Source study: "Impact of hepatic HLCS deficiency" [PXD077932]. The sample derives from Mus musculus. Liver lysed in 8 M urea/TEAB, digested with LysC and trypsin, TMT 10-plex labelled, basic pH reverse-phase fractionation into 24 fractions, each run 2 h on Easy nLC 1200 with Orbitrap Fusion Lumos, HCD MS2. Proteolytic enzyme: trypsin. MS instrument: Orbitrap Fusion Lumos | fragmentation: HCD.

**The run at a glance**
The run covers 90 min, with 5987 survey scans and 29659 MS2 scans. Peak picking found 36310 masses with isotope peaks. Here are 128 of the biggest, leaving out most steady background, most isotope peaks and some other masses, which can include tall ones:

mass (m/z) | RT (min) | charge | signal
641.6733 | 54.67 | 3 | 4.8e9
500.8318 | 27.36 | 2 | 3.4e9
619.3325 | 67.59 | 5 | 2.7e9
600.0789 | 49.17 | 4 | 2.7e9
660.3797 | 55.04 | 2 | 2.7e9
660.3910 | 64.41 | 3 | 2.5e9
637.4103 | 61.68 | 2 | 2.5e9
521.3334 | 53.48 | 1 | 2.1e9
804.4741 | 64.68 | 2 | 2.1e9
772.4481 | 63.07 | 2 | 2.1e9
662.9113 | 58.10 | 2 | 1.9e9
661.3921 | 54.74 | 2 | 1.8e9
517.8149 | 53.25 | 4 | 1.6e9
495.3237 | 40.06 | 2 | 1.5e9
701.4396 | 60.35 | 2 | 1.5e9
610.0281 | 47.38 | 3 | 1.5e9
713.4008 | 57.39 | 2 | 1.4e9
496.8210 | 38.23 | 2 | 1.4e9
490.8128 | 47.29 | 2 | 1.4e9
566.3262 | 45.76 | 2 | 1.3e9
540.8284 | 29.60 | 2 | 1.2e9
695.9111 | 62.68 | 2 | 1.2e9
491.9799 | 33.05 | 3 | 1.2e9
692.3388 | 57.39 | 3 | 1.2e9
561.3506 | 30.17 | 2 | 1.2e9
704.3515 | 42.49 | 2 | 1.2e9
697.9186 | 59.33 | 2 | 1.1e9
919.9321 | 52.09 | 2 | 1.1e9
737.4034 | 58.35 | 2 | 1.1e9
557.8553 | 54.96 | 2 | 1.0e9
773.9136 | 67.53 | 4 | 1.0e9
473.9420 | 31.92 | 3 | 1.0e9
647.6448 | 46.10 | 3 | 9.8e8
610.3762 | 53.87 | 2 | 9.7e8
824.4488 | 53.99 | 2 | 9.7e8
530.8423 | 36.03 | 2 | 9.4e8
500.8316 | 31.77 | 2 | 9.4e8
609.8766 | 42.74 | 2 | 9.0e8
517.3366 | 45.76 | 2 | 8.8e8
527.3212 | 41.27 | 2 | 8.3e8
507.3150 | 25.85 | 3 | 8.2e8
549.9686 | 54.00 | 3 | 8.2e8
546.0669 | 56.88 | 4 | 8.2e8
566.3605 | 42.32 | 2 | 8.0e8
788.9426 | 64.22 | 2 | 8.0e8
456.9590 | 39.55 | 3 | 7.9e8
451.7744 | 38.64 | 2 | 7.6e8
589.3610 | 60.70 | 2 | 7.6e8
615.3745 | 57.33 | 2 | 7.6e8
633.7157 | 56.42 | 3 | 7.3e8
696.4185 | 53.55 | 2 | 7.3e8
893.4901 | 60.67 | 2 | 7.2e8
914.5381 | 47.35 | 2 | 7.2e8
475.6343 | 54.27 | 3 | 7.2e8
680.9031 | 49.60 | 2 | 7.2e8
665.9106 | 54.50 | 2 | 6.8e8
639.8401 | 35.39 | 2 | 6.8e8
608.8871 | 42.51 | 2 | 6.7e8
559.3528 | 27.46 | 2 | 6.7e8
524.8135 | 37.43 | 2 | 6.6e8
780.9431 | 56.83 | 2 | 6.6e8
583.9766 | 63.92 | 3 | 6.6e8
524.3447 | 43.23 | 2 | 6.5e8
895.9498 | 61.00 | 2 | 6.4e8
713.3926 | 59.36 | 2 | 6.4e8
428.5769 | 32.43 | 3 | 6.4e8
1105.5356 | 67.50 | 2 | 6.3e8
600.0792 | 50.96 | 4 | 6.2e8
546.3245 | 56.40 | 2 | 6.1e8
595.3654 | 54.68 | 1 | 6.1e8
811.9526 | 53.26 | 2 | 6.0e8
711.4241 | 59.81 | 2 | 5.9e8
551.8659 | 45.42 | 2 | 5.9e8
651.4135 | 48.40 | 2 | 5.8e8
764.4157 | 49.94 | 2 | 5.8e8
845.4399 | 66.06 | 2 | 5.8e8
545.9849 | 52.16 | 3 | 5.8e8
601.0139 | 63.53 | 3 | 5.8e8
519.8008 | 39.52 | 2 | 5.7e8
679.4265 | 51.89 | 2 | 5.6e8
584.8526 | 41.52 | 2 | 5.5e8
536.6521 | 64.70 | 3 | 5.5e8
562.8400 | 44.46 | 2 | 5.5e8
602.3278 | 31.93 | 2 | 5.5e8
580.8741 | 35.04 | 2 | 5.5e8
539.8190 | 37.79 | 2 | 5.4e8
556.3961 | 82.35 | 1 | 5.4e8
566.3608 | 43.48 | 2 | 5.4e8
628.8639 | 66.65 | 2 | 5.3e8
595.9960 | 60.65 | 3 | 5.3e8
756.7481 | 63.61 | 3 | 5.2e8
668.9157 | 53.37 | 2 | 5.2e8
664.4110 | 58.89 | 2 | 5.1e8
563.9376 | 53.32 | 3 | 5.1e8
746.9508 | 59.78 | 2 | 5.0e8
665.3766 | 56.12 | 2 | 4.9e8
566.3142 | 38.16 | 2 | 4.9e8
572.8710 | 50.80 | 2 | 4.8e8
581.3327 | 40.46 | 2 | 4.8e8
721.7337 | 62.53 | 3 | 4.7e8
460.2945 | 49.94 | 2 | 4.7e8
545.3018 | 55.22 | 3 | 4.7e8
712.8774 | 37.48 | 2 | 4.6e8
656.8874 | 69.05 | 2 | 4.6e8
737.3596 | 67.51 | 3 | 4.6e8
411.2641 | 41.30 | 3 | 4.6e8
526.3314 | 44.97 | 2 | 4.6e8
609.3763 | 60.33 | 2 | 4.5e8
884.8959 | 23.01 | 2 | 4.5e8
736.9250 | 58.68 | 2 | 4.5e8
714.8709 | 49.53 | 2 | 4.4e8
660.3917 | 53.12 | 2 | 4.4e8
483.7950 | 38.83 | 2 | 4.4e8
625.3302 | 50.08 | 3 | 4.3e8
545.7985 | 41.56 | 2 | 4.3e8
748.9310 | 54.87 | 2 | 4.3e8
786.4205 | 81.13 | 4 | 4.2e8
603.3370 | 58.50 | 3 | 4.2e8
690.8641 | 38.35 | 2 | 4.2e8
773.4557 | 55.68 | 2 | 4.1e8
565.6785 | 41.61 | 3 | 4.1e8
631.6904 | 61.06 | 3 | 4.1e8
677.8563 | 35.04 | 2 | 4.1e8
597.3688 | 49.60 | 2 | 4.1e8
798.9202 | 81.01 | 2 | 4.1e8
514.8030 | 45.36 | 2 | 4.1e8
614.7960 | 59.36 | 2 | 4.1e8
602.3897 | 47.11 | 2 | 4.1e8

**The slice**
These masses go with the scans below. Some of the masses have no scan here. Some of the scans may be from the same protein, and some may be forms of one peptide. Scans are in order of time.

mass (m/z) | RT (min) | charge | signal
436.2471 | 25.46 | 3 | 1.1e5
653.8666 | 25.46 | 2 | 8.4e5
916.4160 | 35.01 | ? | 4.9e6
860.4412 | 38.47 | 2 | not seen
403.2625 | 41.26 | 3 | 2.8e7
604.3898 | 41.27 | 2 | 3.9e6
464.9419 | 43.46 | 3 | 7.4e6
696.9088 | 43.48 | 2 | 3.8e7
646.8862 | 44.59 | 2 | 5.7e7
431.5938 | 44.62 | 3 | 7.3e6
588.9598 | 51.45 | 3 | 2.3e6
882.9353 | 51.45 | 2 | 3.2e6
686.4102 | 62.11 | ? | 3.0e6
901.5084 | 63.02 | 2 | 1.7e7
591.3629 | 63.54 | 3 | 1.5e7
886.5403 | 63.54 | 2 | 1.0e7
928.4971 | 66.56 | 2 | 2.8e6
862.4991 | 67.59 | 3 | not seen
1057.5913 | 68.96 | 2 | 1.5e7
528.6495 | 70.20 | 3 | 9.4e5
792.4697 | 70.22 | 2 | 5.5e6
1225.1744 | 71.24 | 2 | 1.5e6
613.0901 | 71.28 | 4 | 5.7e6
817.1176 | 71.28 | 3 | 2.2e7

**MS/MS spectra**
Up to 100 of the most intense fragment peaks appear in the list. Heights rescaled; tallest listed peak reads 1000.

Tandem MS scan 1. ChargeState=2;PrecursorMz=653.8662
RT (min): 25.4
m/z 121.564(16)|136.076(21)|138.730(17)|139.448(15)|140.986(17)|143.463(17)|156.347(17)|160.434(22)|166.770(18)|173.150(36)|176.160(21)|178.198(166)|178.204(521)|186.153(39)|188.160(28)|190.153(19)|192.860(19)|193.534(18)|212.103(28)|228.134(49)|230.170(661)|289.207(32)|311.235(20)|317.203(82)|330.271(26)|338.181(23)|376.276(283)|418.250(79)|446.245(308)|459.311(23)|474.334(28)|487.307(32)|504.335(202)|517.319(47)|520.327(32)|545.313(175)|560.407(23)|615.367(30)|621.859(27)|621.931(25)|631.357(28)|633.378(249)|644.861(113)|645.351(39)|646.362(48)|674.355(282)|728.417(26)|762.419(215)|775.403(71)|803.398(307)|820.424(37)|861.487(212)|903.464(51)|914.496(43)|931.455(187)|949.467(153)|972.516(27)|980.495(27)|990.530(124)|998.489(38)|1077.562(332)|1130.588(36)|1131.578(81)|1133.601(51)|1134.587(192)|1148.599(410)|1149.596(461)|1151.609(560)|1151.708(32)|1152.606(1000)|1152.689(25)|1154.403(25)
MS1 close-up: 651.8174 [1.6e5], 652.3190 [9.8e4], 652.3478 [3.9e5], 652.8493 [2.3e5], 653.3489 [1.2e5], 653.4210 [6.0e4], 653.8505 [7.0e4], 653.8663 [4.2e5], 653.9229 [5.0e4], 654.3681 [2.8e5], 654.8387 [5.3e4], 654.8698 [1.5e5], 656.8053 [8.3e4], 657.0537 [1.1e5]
Assignment: (+229.16)-SEVEEQK(+229.16)
Confidence in the match: confident
Source protein: Mutated in colorectal cancers (Mcc, E9PWI3)
What each peak is: 230.170 (tag ion) | 289.207 (a1) | 317.203 (b1) | 376.276 (y1) | 418.250 (a2) | 446.245 (b2) | 487.307 (y2-NH3) | 504.335 (y2) | 517.319 (a3) | 545.313 (b3) | 615.367 (y3-H2O) | 633.378 (y3) | 644.861 (precursor-H2O++) | 645.351 (precursor-NH3++) | 646.362 (a4) | 674.355 (b4) | 762.419 (y4) | 775.403 (a5) | 803.398 (b5) | 861.487 (y5) | 903.464 (a6) | 931.455 (b6) | 972.516 (y6-H2O) | 990.530 (y6)

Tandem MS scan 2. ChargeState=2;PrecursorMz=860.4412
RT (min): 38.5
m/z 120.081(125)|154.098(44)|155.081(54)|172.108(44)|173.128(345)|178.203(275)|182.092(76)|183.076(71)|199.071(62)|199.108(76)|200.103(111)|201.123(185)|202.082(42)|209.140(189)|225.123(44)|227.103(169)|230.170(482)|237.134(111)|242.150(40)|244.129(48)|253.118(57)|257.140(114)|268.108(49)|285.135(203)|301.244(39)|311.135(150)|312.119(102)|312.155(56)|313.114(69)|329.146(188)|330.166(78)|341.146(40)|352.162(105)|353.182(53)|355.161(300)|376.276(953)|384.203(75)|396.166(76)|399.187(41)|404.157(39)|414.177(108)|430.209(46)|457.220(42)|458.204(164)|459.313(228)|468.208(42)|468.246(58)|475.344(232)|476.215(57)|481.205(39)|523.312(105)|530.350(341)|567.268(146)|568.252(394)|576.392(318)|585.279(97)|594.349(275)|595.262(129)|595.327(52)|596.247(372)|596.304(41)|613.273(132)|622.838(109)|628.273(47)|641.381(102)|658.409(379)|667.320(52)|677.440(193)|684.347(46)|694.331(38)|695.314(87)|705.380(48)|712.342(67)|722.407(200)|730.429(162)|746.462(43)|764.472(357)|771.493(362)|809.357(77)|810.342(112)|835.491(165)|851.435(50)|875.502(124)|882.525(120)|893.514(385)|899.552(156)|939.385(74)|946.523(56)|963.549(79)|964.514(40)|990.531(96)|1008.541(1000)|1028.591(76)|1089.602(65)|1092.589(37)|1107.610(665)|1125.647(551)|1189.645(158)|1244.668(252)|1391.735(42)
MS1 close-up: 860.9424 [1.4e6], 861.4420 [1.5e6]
Assignment: QAEFHVDESTTVK(+229.16)
Confidence in the match: confident
Source protein: Alpha-1-antitrypsin 1-5 (Serpina1e, Q00898)
What each peak is: 120.081 (F immonium) | 172.108 (a2) | 173.128 (TV-CO internal) | 182.092 (b2-H2O) | 183.076 (b2-NH3) | 200.103 (b2) | 201.123 (TV internal) | 209.140 (HV-CO internal) | 230.170 (tag ion) | 237.134 (HV internal) | 257.140 (FH-CO internal) | 285.135 (FH internal) | 311.135 (b3-H2O) | 312.119 (b3-NH3) | 329.146 (b3) | 352.162 (HVD internal) | 376.276 (y1) | 384.203 (FHV internal) | 396.166 (EFH-H2O internal) | 414.177 (EFH internal) | 458.204 (b4-H2O) | 475.344 (y2) | 476.215 (b4) | 481.205 (HVDE internal) | 576.392 (y3) | 585.279 (a5) | 595.262 (b5-H2O) | 596.247 (b5-NH3) | 613.273 (b5) | 622.838 (y9++) | 677.440 (y4) | 684.347 (a6) | 694.331 (b6-H2O) | 695.314 (b6-NH3) | 712.342 (b6) | 746.462 (y5-H2O) | 764.472 (y5) | 809.357 (b7-H2O) | 810.342 (b7-NH3) | 851.435 (precursor-H2O++) | 875.502 (y6-H2O) | 893.514 (y6) | 939.385 (b8-NH3) | 990.531 (y7-H2O) | 1008.541 (y7) | 1089.602 (y8-H2O) | 1107.610 (y8) | 1244.668 (y9) | 1391.735 (y10)

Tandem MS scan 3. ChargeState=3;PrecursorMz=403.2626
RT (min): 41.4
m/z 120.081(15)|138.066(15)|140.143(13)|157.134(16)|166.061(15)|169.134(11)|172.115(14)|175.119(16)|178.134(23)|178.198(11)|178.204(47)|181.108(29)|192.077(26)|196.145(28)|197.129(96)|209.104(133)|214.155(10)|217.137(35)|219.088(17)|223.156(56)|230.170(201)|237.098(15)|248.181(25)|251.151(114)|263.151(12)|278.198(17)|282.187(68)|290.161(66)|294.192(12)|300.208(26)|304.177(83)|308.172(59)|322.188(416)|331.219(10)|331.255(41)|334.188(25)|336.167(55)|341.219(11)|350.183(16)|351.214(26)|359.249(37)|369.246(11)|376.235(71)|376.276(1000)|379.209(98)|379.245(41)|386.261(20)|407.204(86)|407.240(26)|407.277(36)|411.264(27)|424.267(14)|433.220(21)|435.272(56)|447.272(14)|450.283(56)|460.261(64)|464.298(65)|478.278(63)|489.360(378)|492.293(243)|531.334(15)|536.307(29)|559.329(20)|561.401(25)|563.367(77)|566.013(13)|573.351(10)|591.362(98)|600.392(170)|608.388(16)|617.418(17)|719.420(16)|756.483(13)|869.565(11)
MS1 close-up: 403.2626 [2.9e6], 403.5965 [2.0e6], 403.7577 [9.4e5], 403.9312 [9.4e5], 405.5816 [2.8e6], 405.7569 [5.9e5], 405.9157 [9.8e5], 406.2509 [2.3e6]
Assignment: LAHLGVQIK(+229.16)
Confidence in the match: confident
Source protein: Dolichyl-diphosphooligosaccharide--protein glycosyltransferase subunit 1 (Rpn1, Q91YQ5)
What each peak is: 157.134 (a2) | 181.108 (AH-CO internal) | 209.104 (AH internal) | 223.156 (HL-CO internal) | 230.170 (tag ion) | 251.151 (HL internal) | 294.192 (a3) | 304.177 (b3-H2O) | 308.172 (HLG internal) | 322.188 (b3) | 341.219 (VQI internal) | 359.249 (y1-NH3) | 376.276 (y1) | 379.209 (AHLG internal) | 407.240 (HLGV internal) | 407.277 (a4) | 435.272 (b4) | 464.298 (a5) | 489.360 (y2) | 492.293 (b5) | 563.367 (a6) | 573.351 (b6-H2O) | 591.362 (b6) | 600.392 (y3-NH3) | 617.418 (y3) | 719.420 (b7) | 756.483 (y5-NH3) | 869.565 (y6-NH3)

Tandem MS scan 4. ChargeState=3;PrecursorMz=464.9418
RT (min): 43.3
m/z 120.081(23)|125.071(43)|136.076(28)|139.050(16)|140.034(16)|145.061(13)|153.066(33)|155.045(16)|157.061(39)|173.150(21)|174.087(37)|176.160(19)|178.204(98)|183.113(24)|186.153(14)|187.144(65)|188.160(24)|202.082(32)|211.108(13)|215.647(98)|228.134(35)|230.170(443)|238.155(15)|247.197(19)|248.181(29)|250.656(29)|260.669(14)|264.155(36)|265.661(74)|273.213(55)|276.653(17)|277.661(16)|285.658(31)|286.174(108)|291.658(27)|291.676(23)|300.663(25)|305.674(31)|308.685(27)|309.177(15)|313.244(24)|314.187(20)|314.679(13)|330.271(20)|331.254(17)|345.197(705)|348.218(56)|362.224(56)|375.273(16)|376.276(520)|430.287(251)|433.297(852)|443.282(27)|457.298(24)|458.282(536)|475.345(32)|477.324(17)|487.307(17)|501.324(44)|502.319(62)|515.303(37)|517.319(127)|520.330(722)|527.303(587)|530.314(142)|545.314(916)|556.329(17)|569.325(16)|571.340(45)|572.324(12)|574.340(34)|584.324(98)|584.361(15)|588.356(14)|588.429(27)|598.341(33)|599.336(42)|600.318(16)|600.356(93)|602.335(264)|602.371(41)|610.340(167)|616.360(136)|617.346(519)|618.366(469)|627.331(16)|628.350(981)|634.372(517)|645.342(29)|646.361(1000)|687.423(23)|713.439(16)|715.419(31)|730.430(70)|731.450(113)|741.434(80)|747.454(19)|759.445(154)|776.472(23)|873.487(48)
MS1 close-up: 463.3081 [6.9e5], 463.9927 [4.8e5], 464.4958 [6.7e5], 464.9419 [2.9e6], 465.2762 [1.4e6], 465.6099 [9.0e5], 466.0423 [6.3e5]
Assignment: (+229.16)-DISTLNSGK(+229.16)
Confidence in the match: confident
Source protein: Dolichyl-diphosphooligosaccharide--protein glycosyltransferase subunit 1 (Rpn1, Q91YQ5)
What each peak is: 145.061 (SG internal) | 174.087 (NS-CO internal) | 202.082 (NS internal) | 228.134 (LN internal) | 230.170 (tag ion) | 260.669 (y3++) | 308.685 (y4-H2O++) | 309.177 (y4-NH3++) | 345.197 (b1) | 376.276 (y1) | 430.287 (a2) | 433.297 (y2) | 458.282 (b2) | 502.319 (y3-H2O) | 517.319 (a3) | 520.330 (y3) | 527.303 (b3-H2O) | 545.314 (b3) | 616.360 (y4-H2O) | 617.346 (y4-NH3) | 618.366 (a4) | 628.350 (b4-H2O) | 634.372 (y4) | 646.361 (b4) | 730.430 (y5-NH3) | 731.450 (a5) | 741.434 (b5-H2O) | 747.454 (y5) | 759.445 (b5) | 873.487 (b6)

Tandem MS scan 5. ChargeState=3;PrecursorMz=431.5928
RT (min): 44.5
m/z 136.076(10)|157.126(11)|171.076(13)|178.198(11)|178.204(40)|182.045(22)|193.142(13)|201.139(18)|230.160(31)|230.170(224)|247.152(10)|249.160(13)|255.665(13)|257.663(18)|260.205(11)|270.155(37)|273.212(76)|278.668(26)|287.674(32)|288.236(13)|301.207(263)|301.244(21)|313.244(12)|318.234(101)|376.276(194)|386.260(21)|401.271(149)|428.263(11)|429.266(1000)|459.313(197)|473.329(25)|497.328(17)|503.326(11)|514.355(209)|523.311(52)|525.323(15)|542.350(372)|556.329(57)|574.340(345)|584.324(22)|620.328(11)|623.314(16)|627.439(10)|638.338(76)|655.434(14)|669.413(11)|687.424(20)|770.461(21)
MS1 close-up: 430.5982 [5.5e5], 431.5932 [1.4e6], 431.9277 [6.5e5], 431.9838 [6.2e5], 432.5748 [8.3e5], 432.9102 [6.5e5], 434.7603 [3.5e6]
Assignment: (+229.16)-AQLIDM(+15.99)K(+229.16)
Confidence in the match: confident
Source protein: Fibrinogen alpha chain (Fga, E9PV24)
What each peak is: 230.170 (tag ion) | 273.212 (a1) | 301.207 (b1) | 376.276 (y1) | 401.271 (a2) | 429.266 (b2) | 459.313 (y2-CH4SO) | 514.355 (a3) | 523.311 (y2) | 525.323 (b3-NH3) | 542.350 (b3) | 574.340 (y3-CH4SO) | 620.328 (y3-H2O) | 627.439 (a4) | 638.338 (y3) | 655.434 (b4) | 687.424 (y4-CH4SO) | 770.461 (b5)

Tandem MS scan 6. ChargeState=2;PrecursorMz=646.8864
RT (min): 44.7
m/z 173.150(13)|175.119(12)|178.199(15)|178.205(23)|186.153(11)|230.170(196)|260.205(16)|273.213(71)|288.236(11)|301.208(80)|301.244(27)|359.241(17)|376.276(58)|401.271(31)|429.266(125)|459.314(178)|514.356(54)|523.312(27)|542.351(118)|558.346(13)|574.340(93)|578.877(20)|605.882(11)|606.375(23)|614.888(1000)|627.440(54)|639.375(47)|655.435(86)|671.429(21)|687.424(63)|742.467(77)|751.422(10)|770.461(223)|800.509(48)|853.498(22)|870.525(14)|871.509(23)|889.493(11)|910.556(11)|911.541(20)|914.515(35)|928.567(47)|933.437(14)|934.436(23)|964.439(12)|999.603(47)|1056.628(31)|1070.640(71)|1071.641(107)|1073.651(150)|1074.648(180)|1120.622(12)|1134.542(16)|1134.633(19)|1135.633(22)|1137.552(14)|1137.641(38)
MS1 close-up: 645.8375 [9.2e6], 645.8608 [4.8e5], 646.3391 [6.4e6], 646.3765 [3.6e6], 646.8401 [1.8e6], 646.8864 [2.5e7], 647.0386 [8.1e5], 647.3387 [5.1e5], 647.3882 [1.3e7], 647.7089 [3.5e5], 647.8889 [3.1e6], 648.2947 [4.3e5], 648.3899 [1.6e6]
Same neutral mass as scan 5, at another charge and at about the same time. The peaks in common include that scan's b1, b2, b3, b4, b5, y1 and y2.
Assignment: (+229.16)-AQLIDM(+15.99)K(+229.16)
Confidence in the match: confident
Source protein: Fibrinogen alpha chain (Fga, E9PV24)
What each peak is: 230.170 (tag ion) | 273.213 (a1) | 301.208 (b1) | 376.276 (y1) | 401.271 (a2) | 429.266 (b2) | 459.314 (y2-CH4SO) | 514.356 (a3) | 523.312 (y2) | 542.351 (b3) | 574.340 (y3-CH4SO) | 614.888 (precursor-CH4SO++) | 627.440 (a4) | 655.435 (b4) | 687.424 (y4-CH4SO) | 742.467 (a5) | 751.422 (y4) | 770.461 (b5) | 800.509 (y5-CH4SO) | 853.498 (b6-CH4SO) | 928.567 (y6-CH4SO)

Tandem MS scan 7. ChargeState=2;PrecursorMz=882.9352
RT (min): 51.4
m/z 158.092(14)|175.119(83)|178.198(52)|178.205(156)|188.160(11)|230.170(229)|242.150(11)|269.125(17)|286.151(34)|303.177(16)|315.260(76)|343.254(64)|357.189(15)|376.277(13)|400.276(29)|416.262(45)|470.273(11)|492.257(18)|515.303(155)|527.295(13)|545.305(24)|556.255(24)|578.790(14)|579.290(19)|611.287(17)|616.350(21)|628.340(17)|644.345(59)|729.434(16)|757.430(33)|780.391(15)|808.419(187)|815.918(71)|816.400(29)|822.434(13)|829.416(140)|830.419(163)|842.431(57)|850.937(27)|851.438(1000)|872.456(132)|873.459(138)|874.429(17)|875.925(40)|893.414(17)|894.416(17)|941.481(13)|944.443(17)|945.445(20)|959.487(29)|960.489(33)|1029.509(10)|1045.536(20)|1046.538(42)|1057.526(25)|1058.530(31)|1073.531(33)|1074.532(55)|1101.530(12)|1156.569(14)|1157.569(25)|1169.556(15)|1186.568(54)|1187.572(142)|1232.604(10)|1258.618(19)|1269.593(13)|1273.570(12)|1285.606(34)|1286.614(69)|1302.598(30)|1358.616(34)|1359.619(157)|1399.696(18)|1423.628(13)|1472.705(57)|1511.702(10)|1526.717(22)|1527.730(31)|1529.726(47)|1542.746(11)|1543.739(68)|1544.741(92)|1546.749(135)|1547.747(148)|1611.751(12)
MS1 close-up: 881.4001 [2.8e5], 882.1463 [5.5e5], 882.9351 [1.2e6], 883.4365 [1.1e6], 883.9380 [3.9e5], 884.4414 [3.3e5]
Assignment: (+229.16)-IGDELDSNM(+15.99)ELQR
Confidence in the match: confident
Source protein: Apoptosis regulator BAX (Bax, Q07813)
What each peak is: 158.092 (y1-NH3) | 175.119 (y1) | 230.170 (tag ion) | 286.151 (y2-NH3) | 303.177 (y2) | 315.260 (a1) | 343.254 (b1) | 400.276 (b2) | 416.262 (y3) | 515.303 (b3) | 527.295 (y4-H2O) | 545.305 (y4) | 616.350 (a4) | 628.340 (y5-CH4SO) | 644.345 (b4) | 729.434 (a5) | 757.430 (b5) | 829.416 (y7-CH4SO) | 850.937 (precursor-CH4SO++) | 872.456 (b6) | 873.459 (b6 isotope) | 874.429 (precursor-NH3++) | 893.414 (y7) | 894.416 (y7 isotope) | 941.481 (b7-H2O) | 944.443 (y8-CH4SO) | 959.487 (b7) | 960.489 (b7 isotope) | 1045.536 (a8) | 1057.526 (y9-CH4SO) | 1058.530 (y9-CH4SO isotope) | 1073.531 (b8) | 1156.569 (b9-CH4SO) | 1186.568 (y10-CH4SO) | 1285.606 (b10-CH4SO) | 1358.616 (y12-CH4SO)

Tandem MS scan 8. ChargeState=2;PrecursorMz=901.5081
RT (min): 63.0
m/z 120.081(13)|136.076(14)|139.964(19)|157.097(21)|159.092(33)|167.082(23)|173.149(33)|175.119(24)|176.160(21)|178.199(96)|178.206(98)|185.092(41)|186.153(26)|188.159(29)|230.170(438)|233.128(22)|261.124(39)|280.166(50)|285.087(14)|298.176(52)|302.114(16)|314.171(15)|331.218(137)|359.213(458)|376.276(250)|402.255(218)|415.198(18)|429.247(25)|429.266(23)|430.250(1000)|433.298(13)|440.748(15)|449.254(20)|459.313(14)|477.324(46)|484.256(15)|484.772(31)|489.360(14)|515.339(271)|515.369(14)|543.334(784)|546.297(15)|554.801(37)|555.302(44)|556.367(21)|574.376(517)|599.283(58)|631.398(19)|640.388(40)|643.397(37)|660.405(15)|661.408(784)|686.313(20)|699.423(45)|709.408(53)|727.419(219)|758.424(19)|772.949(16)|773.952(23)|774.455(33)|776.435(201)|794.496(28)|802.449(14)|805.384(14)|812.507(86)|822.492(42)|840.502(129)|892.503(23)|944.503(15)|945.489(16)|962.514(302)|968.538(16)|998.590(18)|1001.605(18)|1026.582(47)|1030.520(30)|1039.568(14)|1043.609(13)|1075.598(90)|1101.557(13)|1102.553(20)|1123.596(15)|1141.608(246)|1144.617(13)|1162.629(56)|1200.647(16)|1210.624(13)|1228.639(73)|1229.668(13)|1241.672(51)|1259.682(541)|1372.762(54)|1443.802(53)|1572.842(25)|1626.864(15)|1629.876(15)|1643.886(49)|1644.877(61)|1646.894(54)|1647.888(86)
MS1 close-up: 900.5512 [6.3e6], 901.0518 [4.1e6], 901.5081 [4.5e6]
Assignment: (+229.16)-EALPSIWDSPTK(+229.16)
Confidence in the match: confident
Source protein: Dolichyl-phosphate beta-glucosyltransferase (Alg5, Q9DB25)
What each peak is: 157.097 (PS-CO internal) | 159.092 (W immonium) | 167.082 (PS-H2O internal) | 185.092 (PS internal) | 230.170 (tag ion) | 280.166 (LPS-H2O internal) | 298.176 (LPS internal) | 302.114 (WD internal) | 331.218 (a1) | 359.213 (b1) | 376.276 (y1) | 402.255 (a2) | 415.198 (IWD internal) | 430.250 (b2) | 459.313 (y2-H2O) | 477.324 (y2) | 484.256 (PSIW internal) | 515.339 (a3) | 543.334 (b3) | 556.367 (y3-H2O) | 574.376 (y3) | 599.283 (PSIWD internal) | 640.388 (b4) | 643.397 (y4-H2O) | 661.408 (y4) | 686.313 (PSIWDS internal) | 699.423 (a5) | 709.408 (b5-H2O) | 727.419 (b5) | 758.424 (y5-H2O) | 776.435 (y5) | 812.507 (a6) | 822.492 (b6-H2O) | 840.502 (b6) | 892.503 (precursor-H2O++) | 944.503 (y6-H2O) | 945.489 (y6-NH3) | 962.514 (y6) | 998.590 (a7) | 1026.582 (b7) | 1075.598 (y7) | 1123.596 (b8-H2O) | 1141.608 (b8) | 1144.617 (y8-H2O) | 1162.629 (y8) | 1200.647 (a9) | 1210.624 (b9-H2O) | 1228.639 (b9) | 1241.672 (y9-H2O) | 1259.682 (y9) | 1372.762 (y10) | 1443.802 (y11)

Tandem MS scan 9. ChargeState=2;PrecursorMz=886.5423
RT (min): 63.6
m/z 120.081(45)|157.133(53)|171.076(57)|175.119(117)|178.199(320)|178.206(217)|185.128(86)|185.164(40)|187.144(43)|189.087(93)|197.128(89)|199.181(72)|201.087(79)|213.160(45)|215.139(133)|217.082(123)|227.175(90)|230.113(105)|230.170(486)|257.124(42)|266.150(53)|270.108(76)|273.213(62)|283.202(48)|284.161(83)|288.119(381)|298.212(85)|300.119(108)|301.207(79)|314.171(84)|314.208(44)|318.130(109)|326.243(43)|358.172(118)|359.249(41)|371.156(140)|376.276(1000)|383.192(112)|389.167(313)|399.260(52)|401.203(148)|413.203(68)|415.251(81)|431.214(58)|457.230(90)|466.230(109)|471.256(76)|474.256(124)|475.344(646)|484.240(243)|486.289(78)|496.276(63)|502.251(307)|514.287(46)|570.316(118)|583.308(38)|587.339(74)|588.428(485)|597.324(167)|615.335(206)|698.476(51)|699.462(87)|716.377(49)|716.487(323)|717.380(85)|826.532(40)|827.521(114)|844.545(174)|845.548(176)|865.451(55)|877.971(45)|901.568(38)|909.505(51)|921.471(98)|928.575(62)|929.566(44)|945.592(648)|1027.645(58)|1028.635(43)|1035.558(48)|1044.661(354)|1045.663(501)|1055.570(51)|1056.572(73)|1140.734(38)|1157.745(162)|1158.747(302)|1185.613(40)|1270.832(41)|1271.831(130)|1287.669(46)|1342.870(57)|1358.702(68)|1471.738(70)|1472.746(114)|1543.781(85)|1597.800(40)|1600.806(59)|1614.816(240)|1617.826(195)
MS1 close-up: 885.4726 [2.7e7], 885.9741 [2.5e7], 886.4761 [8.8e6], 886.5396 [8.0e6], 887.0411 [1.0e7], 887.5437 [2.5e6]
Assignment: ITSEALLVTQQLVK(+229.16)
Confidence in the match: confident
Source protein: Cullin-associated NEDD8-dissociated protein 1 (Cand1, Q6ZQ38)
What each peak is: 157.133 (AL-CO internal) | 171.076 (TS-H2O internal) | 185.128 (AL internal) | 185.164 (LV-CO internal) | 187.144 (a2) | 189.087 (TS internal) | 197.128 (b2-H2O) | 199.181 (LL-CO internal) | 201.087 (EA internal) | 213.160 (LV internal) | 215.139 (b2) | 217.082 (SE internal) | 227.175 (LL internal) | 230.113 (TQ internal) | 230.170 (tag ion) | 257.124 (QQ internal) | 270.108 (SEA-H2O internal) | 284.161 (b3-H2O) | 288.119 (SEA internal) | 298.212 (ALL internal) | 300.119 (TSE-H2O internal) | 314.171 (EAL internal) | 314.208 (LVT internal) | 318.130 (TSE internal) | 326.243 (LLV internal) | 358.172 (TQQ internal) | 359.249 (y1-NH3) | 376.276 (y1) | 389.167 (TSEA internal) | 401.203 (SEAL internal) | 413.203 (b4-H2O) | 431.214 (b4) | 471.256 (TQQL internal) | 474.256 (a5) | 475.344 (y2) | 484.240 (b5-H2O) | 502.251 (b5) | 587.339 (a6) | 588.428 (y3) | 597.324 (b6-H2O) | 615.335 (b6) | 698.476 (y4-H2O) | 699.462 (y4-NH3) | 716.487 (y4) | 827.521 (y5-NH3) | 844.545 (y5) | 845.548 (y5 isotope) | 945.592 (y6) | 1044.661 (y7) | 1157.745 (y8) | 1270.832 (y9)

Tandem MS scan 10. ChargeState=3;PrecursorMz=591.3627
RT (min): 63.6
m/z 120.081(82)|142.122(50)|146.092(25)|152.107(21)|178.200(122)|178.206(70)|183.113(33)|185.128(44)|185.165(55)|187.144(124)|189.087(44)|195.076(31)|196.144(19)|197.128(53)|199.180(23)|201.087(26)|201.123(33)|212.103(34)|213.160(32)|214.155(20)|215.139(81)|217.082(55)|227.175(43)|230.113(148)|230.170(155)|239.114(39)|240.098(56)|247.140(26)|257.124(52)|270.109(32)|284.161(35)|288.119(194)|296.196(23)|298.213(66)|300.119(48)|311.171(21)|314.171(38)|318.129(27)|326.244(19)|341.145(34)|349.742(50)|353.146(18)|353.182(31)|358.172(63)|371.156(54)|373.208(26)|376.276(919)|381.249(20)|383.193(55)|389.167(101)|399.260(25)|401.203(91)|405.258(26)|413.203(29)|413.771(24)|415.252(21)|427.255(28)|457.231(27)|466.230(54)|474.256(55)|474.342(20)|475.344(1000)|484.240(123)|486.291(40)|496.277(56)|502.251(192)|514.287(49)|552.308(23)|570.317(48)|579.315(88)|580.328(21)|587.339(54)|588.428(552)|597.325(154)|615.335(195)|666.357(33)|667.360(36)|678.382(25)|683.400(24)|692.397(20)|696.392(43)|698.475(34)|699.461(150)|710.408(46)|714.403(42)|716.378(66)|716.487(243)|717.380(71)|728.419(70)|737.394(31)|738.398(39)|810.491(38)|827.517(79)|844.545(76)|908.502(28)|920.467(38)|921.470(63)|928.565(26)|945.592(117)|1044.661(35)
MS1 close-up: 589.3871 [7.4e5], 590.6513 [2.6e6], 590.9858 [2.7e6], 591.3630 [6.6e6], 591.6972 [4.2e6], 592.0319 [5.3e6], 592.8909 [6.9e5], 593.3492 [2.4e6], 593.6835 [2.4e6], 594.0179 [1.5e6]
The same neutral mass as scan 9, at another charge and at about the same time. Shared peaks include scan 9's b6, y1, y2, y3, y4, y5, y6 and y7.
Assignment: ITSEALLVTQQLVK(+229.16)
Confidence in the match: confident
Source protein: Cullin-associated NEDD8-dissociated protein 1 (Cand1, Q6ZQ38)
What each peak is: 183.113 (VT-H2O internal) | 185.128 (AL internal) | 185.165 (LV-CO internal) | 187.144 (a2) | 189.087 (TS internal) | 197.128 (b2-H2O) | 199.180 (LL-CO internal) | 201.087 (EA internal) | 201.123 (VT internal) | 212.103 (TQ-H2O internal) | 213.160 (LV internal) | 215.139 (b2) | 217.082 (SE internal) | 227.175 (LL internal) | 230.113 (TQ internal) | 230.170 (tag ion) | 257.124 (QQ internal) | 270.109 (SEA-H2O internal) | 284.161 (b3-H2O) | 288.119 (SEA internal) | 298.213 (ALL internal) | 300.119 (TSE-H2O internal) | 314.171 (EAL internal) | 318.129 (TSE internal) | 326.244 (LLV internal) | 358.172 (TQQ internal) | 376.276 (y1) | 389.167 (TSEA internal) | 401.203 (SEAL internal) | 413.203 (b4-H2O) | 427.255 (EALL internal) | 474.256 (a5) | 475.344 (y2) | 484.240 (b5-H2O) | 502.251 (b5) | 587.339 (a6) | 588.428 (y3) | 597.325 (b6-H2O) | 615.335 (b6) | 698.475 (y4-H2O) | 699.461 (y4-NH3) | 710.408 (b7-H2O) | 716.487 (y4) | 728.419 (b7) | 827.517 (y5-NH3) | 844.545 (y5) | 928.565 (y6-NH3) | 945.592 (y6) | 1044.661 (y7)

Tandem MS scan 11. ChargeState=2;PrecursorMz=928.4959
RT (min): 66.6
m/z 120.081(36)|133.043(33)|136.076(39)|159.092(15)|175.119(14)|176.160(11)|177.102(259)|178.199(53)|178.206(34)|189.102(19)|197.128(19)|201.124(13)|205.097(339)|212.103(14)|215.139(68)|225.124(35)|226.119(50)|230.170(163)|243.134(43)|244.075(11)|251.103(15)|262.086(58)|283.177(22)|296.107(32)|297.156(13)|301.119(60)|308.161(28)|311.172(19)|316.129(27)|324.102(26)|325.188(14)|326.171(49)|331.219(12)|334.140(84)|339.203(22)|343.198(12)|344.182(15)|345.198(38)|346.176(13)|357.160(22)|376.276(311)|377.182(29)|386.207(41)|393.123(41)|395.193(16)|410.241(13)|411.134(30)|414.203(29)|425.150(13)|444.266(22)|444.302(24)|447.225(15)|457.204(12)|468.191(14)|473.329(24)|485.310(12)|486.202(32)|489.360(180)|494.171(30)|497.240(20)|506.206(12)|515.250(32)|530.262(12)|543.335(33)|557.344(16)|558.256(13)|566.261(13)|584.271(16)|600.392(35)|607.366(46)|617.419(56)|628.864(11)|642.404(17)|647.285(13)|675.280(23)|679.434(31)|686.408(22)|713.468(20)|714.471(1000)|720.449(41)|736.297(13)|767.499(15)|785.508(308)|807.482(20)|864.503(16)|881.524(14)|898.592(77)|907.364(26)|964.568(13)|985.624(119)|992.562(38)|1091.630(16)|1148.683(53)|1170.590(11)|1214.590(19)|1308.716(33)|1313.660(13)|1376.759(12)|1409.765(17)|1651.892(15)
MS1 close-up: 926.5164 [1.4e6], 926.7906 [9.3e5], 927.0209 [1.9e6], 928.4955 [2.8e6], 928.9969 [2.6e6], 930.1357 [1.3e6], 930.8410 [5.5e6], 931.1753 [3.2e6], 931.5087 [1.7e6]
Assignment: (+229.16)-DVVVSYYN(+0.98)FYK(+229.16)
Confidence in the match: doubtful
Source protein: Sulfotransferase 1A1 (Sult1a1, P52840), if the peptide is right
What each peak is: 120.081 (F immonium) | 136.076 (Y immonium) | 230.170 (tag ion) | 345.198 (b1) | 376.276 (y1) | 444.266 (b2) | 543.335 (b3) | 642.404 (b4) | 686.408 (y3) | 1170.590 (b8) | 1214.590 (y7) | 1313.660 (y8)

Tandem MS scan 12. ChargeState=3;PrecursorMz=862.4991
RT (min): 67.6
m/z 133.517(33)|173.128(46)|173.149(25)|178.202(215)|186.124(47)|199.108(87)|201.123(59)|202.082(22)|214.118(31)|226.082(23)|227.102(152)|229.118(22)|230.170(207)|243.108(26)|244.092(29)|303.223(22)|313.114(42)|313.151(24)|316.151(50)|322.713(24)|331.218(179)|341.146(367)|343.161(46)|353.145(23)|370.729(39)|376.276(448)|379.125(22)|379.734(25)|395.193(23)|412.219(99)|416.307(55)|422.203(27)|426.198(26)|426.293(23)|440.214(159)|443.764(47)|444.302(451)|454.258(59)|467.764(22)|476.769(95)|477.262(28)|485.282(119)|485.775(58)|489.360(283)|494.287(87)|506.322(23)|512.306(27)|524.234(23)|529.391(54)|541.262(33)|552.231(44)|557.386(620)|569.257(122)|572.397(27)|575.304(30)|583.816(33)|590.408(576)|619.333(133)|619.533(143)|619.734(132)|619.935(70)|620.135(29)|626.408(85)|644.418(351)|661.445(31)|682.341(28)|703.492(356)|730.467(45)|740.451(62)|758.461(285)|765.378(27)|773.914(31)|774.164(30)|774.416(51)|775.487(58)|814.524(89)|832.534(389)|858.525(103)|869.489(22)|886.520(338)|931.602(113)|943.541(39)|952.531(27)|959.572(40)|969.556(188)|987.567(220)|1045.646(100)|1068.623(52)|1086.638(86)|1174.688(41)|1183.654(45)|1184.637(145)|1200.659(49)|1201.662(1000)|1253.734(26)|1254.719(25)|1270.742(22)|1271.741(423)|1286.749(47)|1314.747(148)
Assignment: (+229.16)-TILSNQTVDIPENVEITLK(+229.16)
Confidence in the match: confident
Source protein: Large ribosomal subunit protein uL6 (Rpl9, P51410)
What each peak is: 173.128 (LS-CO internal) | 186.124 (NV-CO internal) | 199.108 (PE-CO internal) | 201.123 (LS internal) | 202.082 (SN internal) | 214.118 (NV internal) | 226.082 (EN-H2O internal) | 227.102 (PE internal) | 229.118 (DI internal) | 230.170 (tag ion) | 243.108 (NQ internal) | 244.092 (EN internal) | 303.223 (a1) | 316.151 (TVD internal) | 331.218 (b1) | 341.146 (PEN internal) | 343.161 (ENV internal) | 376.276 (y1) | 416.307 (a2) | 426.293 (b2-H2O) | 440.214 (PENV internal) | 444.302 (b2) | 489.360 (y2) | 529.391 (a3) | 557.386 (b3) | 569.257 (PENVE internal) | 572.397 (y3-H2O) | 590.408 (y3) | 626.408 (b4-H2O) | 644.418 (b4) | 682.341 (PENVEI internal) | 703.492 (y4) | 730.467 (a5) | 740.451 (b5-H2O) | 758.461 (b5) | 814.524 (y5-H2O) | 832.534 (y5) | 858.525 (a6) | 869.489 (b6-NH3) | 886.520 (b6) | 931.602 (y6) | 959.572 (a7) | 969.556 (b7-H2O) | 987.567 (b7) | 1045.646 (y7) | 1068.623 (b8-H2O) | 1086.638 (b8) | 1174.688 (y8) | 1183.654 (b9-H2O) | 1184.637 (b9-NH3) | 1201.662 (b9) | 1253.734 (y9-H2O) | 1254.719 (y9-NH3) | 1271.741 (y9) | 1286.749 (a10) | 1314.747 (b10)

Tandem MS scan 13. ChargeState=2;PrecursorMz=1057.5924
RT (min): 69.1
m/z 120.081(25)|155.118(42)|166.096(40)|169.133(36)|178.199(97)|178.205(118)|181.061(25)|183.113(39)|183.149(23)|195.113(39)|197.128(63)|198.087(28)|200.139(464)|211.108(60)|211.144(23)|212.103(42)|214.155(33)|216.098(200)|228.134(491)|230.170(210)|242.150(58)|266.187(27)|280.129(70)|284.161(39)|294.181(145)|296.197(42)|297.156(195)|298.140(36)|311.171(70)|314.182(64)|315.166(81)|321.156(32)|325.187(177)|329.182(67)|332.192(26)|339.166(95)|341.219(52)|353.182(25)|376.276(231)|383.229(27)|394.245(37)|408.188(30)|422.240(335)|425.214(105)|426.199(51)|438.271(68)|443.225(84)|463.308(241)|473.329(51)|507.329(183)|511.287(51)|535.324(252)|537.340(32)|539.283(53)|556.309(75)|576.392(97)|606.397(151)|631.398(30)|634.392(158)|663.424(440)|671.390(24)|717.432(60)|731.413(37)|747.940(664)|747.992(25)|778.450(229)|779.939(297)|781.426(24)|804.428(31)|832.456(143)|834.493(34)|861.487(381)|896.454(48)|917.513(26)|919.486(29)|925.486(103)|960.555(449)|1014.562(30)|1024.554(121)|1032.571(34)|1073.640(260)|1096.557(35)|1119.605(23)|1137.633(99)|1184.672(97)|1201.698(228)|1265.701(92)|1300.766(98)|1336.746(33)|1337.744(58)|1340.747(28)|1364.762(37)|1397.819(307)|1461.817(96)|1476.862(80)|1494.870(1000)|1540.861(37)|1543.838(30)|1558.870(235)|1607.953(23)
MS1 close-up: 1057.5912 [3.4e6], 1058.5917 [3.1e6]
Assignment: NLSQLPPVQIVM(+15.99)DSLSK(+229.16)
Confidence in the match: confident
Source protein: Hydroxyacid-oxoacid transhydrogenase, mitochondrial (Adhfe1, Q8R0N6)
What each peak is: 200.139 (a2) | 211.108 (b2-NH3) | 228.134 (b2) | 230.170 (tag ion) | 294.181 (PPV internal) | 297.156 (b3-H2O) | 298.140 (b3-NH3) | 311.171 (LSQ-H2O internal) | 315.166 (b3) | 325.187 (PVQ internal) | 329.182 (LSQ internal) | 341.219 (VQI internal) | 376.276 (y1) | 422.240 (PPVQ internal) | 425.214 (b4-H2O) | 426.199 (b4-NH3) | 438.271 (PVQI internal) | 443.225 (b4) | 463.308 (y2) | 535.324 (PPVQI internal) | 537.340 (PVQIV internal) | 539.283 (b5-NH3) | 556.309 (b5) | 576.392 (y3) | 634.392 (PPVQIV internal) | 663.424 (y4) | 731.413 (y11++) | 747.940 (y12-CH4SO++) | 778.450 (y5) | 779.939 (y12++) | 832.456 (b8-NH3) | 861.487 (y6-CH4SO) | 925.486 (y6) | 960.555 (y7-CH4SO) | 1024.554 (y7) | 1073.640 (y8-CH4SO) | 1137.633 (y8) | 1201.698 (y9-CH4SO) | 1265.701 (y9) | 1300.766 (y10-CH4SO) | 1364.762 (y10) | 1397.819 (y11-CH4SO) | 1461.817 (y11) | 1494.870 (y12-CH4SO) | 1540.861 (y12-H2O) | 1558.870 (y12) | 1607.953 (y13-CH4SO)

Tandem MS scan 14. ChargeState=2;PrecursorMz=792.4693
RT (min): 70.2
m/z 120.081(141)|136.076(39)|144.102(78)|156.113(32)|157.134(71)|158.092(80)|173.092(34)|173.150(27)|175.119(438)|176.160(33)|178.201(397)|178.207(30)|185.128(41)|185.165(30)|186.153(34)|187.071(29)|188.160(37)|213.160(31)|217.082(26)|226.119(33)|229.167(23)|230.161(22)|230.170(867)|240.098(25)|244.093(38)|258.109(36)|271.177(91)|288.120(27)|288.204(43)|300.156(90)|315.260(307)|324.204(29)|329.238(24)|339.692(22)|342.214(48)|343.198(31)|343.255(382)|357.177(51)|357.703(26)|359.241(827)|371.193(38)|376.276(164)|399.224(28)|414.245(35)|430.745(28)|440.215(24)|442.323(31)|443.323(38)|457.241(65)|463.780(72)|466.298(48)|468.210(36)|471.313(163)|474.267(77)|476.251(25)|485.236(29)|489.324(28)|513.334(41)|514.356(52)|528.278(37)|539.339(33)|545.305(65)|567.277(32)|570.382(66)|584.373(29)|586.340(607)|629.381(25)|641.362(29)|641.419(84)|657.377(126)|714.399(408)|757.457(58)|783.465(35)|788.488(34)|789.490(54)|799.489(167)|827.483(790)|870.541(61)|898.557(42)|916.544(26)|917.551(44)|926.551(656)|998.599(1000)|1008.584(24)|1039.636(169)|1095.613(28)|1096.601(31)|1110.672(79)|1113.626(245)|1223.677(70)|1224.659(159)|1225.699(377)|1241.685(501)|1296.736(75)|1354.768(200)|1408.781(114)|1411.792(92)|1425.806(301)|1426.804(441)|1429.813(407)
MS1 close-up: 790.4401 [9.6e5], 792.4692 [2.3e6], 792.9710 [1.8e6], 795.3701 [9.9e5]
Assignment: (+229.16)-IQDAGLVLADALR
Confidence in the match: confident
Source protein: Hydroxyacid-oxoacid transhydrogenase, mitochondrial (Adhfe1, Q8R0N6)
What each peak is: 157.134 (LA-CO internal) | 158.092 (y1-NH3) | 175.119 (y1) | 185.128 (LA internal) | 185.165 (LV-CO internal) | 187.071 (DA internal) | 213.160 (LV internal) | 230.170 (tag ion) | 244.093 (QD internal) | 258.109 (ADA internal) | 271.177 (y2-NH3) | 288.204 (y2) | 300.156 (LAD internal) | 315.260 (a1) | 342.214 (y3-NH3) | 343.255 (b1) | 357.177 (DAGL internal) | 359.241 (y3) | 371.193 (LADA internal) | 399.224 (VLAD internal) | 443.323 (a2) | 457.241 (y4-NH3) | 471.313 (b2) | 474.267 (y4) | 528.278 (y5-NH3) | 545.305 (y5) | 586.340 (b3) | 629.381 (a4) | 641.362 (y6-NH3) | 657.377 (b4) | 714.399 (b5) | 757.457 (y7) | 783.465 (precursor-H2O++) | 799.489 (a6) | 827.483 (b6) | 870.541 (y8) | 898.557 (a7) | 926.551 (b7) | 998.599 (y10) | 1039.636 (b8) | 1095.613 (y11-H2O) | 1096.601 (y11-NH3) | 1110.672 (b9) | 1113.626 (y11) | 1223.677 (y12-H2O) | 1224.659 (y12-NH3) | 1225.699 (b10) | 1241.685 (y12) | 1296.736 (b11)

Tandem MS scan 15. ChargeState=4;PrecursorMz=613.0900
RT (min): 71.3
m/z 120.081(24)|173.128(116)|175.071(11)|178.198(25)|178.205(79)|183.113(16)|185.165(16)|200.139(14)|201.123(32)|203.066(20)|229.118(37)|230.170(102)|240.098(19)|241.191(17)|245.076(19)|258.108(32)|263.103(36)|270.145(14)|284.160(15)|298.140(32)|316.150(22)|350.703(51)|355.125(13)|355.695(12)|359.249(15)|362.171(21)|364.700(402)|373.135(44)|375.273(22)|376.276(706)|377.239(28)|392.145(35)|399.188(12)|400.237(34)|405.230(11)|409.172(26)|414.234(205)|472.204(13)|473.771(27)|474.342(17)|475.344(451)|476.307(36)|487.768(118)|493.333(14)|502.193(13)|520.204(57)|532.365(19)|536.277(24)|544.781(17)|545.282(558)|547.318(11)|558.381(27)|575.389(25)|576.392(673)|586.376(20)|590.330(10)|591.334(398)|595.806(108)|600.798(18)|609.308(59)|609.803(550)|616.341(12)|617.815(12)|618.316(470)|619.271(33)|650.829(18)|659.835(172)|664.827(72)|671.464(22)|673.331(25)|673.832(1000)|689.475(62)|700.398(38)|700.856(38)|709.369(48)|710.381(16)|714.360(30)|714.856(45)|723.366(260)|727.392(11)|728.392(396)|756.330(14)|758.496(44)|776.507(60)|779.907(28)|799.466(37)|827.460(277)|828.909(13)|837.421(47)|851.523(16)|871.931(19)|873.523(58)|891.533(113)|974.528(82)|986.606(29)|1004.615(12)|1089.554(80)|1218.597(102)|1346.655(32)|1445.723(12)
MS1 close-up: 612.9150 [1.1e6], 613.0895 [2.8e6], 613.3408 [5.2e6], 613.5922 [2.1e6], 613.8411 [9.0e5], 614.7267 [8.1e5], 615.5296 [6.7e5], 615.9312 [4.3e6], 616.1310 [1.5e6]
Assignment: (+229.16)-FVDHVFDEQVIDSLTVK(+229.16)
Confidence in the match: confident
Source protein: Dolichyl-diphosphooligosaccharide--protein glycosyltransferase subunit 1 (Rpn1, Q91YQ5)
What each peak is: 120.081 (F immonium) | 173.128 (SL-CO internal) | 175.071 (DS-CO internal) | 183.113 (SL-H2O internal) | 201.123 (SL internal) | 203.066 (DS internal) | 229.118 (ID internal) | 230.170 (tag ion) | 240.098 (EQ-H2O internal) | 245.076 (DE internal) | 258.108 (EQ internal) | 263.103 (FD internal) | 298.140 (IDS-H2O internal) | 316.150 (IDS internal) | 355.125 (DEQ-H2O internal) | 355.695 (b4-H2O++) | 359.249 (y1-NH3) | 362.171 (VFD internal) | 364.700 (b4++) | 373.135 (DEQ internal) | 376.276 (y1) | 377.239 (b1) | 392.145 (FDE internal) | 405.230 (b5-H2O++) | 414.234 (b5++) | 472.204 (DEQV internal) | 475.344 (y2) | 476.307 (b2) | 487.768 (b6++) | 520.204 (FDEQ internal) | 536.277 (b7-H2O++) | 545.282 (b7++) | 558.381 (y3-H2O) | 576.392 (y3) | 591.334 (b3) | 600.798 (b8-H2O++) | 609.803 (b8++) | 664.827 (b9-H2O++) | 671.464 (y4-H2O) | 673.832 (b9++) | 689.475 (y4) | 700.398 (a4) | 710.381 (b4-H2O) | 714.360 (b10-H2O++) | 714.856 (b10-NH3++) | 723.366 (b10++) | 728.392 (b4) | 758.496 (y5-H2O) | 776.507 (y5) | 779.907 (b11++) | 799.466 (a5) | 827.460 (b5) | 828.909 (b12-NH3++) | 837.421 (b12++) | 871.931 (b13-H2O++) | 873.523 (y6-H2O) | 891.533 (y6) | 974.528 (b6) | 986.606 (y7-H2O) | 1004.615 (y7) | 1089.554 (b7) | 1218.597 (b8) | 1346.655 (b9) | 1445.723 (b10)

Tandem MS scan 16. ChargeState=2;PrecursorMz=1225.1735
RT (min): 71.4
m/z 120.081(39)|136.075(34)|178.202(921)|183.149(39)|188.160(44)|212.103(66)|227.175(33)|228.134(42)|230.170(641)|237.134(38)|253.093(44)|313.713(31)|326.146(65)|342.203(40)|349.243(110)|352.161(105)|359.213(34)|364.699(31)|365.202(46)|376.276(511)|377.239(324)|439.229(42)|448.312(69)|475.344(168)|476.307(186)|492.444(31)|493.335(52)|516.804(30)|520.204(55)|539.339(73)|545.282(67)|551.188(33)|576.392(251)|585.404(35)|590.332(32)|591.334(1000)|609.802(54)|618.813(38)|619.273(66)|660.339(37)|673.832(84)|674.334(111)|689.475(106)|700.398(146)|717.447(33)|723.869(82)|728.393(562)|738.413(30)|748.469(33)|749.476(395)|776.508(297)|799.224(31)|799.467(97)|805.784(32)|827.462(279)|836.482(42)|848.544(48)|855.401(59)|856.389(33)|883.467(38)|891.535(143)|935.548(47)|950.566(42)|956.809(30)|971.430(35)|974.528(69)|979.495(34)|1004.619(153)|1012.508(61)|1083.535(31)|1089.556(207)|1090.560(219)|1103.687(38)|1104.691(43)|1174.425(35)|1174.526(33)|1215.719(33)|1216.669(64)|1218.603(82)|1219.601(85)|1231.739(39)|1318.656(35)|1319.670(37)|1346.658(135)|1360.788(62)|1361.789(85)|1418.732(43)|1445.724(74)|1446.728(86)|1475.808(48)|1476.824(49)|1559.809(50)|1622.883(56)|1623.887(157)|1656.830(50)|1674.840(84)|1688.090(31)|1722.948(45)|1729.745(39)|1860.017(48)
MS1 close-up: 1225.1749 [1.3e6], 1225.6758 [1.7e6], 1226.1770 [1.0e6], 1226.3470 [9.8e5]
Same neutral mass as scan 15, at another charge and at about the same time. The peaks in common include scan 15's b10, y1, y2, y3, y4, y5, y6 and y7.
Assignment: (+229.16)-FVDHVFDEQVIDSLTVK(+229.16)
Confidence in the match: confident
Source protein: Dolichyl-diphosphooligosaccharide--protein glycosyltransferase subunit 1 (Rpn1, Q91YQ5)
What each peak is: 120.081 (F immonium) | 228.134 (QV internal) | 230.170 (tag ion) | 237.134 (HV internal) | 253.093 (DH internal) | 349.243 (a1) | 352.161 (VDH internal) | 376.276 (y1) | 377.239 (b1) | 448.312 (a2) | 475.344 (y2) | 476.307 (b2) | 520.204 (FDEQ internal) | 576.392 (y3) | 591.334 (b3) | 609.802 (b8++) | 673.832 (b9++) | 674.334 (b9++ isotope) | 689.475 (y4) | 700.398 (a4) | 728.393 (b4) | 738.413 (y11++) | 776.508 (y5) | 799.467 (a5) | 827.462 (b5) | 891.535 (y6) | 974.528 (b6) | 979.495 (b15-NH3++) | 1004.619 (y7) | 1089.556 (b7) | 1090.560 (b7 isotope) | 1103.687 (y8) | 1104.691 (y8 isotope) | 1216.669 (precursor-NH3++) | 1218.603 (b8) | 1219.601 (b8 isotope) | 1231.739 (y9) | 1318.656 (a9) | 1319.670 (a9 isotope) | 1346.658 (b9) | 1360.788 (y10) | 1361.789 (y10 isotope) | 1445.724 (b10) | 1446.728 (b10 isotope) | 1475.808 (y11) | 1476.824 (y11 isotope) | 1622.883 (y12)

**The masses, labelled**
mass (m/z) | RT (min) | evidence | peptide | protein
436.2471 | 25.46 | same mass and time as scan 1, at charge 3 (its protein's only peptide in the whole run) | (+229.16)-SEVEEQK(+229.16) | Mcc (rests on one peptide)
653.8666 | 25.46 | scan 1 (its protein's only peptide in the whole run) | (+229.16)-SEVEEQK(+229.16) | Mcc (rests on one peptide)
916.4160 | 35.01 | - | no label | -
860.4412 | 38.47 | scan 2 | QAEFHVDESTTVK(+229.16) | Serpina1e
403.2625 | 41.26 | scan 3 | LAHLGVQIK(+229.16) | Rpn1
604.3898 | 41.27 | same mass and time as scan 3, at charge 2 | LAHLGVQIK(+229.16) | Rpn1
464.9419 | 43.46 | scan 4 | (+229.16)-DISTLNSGK(+229.16) | Rpn1
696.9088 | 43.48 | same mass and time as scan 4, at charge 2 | (+229.16)-DISTLNSGK(+229.16) | Rpn1
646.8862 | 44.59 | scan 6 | (+229.16)-AQLIDM(+15.99)K(+229.16) | Fga
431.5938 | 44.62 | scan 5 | (+229.16)-AQLIDM(+15.99)K(+229.16) | Fga
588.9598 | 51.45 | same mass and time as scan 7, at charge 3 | (+229.16)-IGDELDSNM(+15.99)ELQR | Bax
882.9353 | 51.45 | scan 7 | (+229.16)-IGDELDSNM(+15.99)ELQR | Bax
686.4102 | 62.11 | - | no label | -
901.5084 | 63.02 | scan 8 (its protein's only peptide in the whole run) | (+229.16)-EALPSIWDSPTK(+229.16) | Alg5 (rests on one peptide)
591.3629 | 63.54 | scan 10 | ITSEALLVTQQLVK(+229.16) | Cand1
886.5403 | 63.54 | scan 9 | ITSEALLVTQQLVK(+229.16) | Cand1
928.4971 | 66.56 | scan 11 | (+229.16)-DVVVSYYN(+0.98)FYK(+229.16) (only a guess) | Sult1a1, if the peptide is right
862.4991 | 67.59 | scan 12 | (+229.16)-TILSNQTVDIPENVEITLK(+229.16) | Rpl9
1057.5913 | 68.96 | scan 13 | NLSQLPPVQIVM(+15.99)DSLSK(+229.16) | Adhfe1
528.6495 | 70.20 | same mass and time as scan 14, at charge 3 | (+229.16)-IQDAGLVLADALR | Adhfe1
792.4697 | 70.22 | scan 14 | (+229.16)-IQDAGLVLADALR | Adhfe1
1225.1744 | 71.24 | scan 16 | (+229.16)-FVDHVFDEQVIDSLTVK(+229.16) | Rpn1
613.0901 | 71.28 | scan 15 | (+229.16)-FVDHVFDEQVIDSLTVK(+229.16) | Rpn1
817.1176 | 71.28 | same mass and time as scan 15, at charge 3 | (+229.16)-FVDHVFDEQVIDSLTVK(+229.16) | Rpn1

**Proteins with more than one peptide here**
- Scans 3, 4, 15 and 16: 3 peptides of Dolichyl-diphosphooligosaccharide--protein glycosyltransferase subunit 1 (Rpn1, Q91YQ5). These scans cover residues 82-90, 356-372 and 509-517 of its 608 residues.
- Scans 13 and 14: 2 peptides of Hydroxyacid-oxoacid transhydrogenase, mitochondrial (Adhfe1, Q8R0N6). These scans cover residues 81-97 and 394-406 of its 465 residues.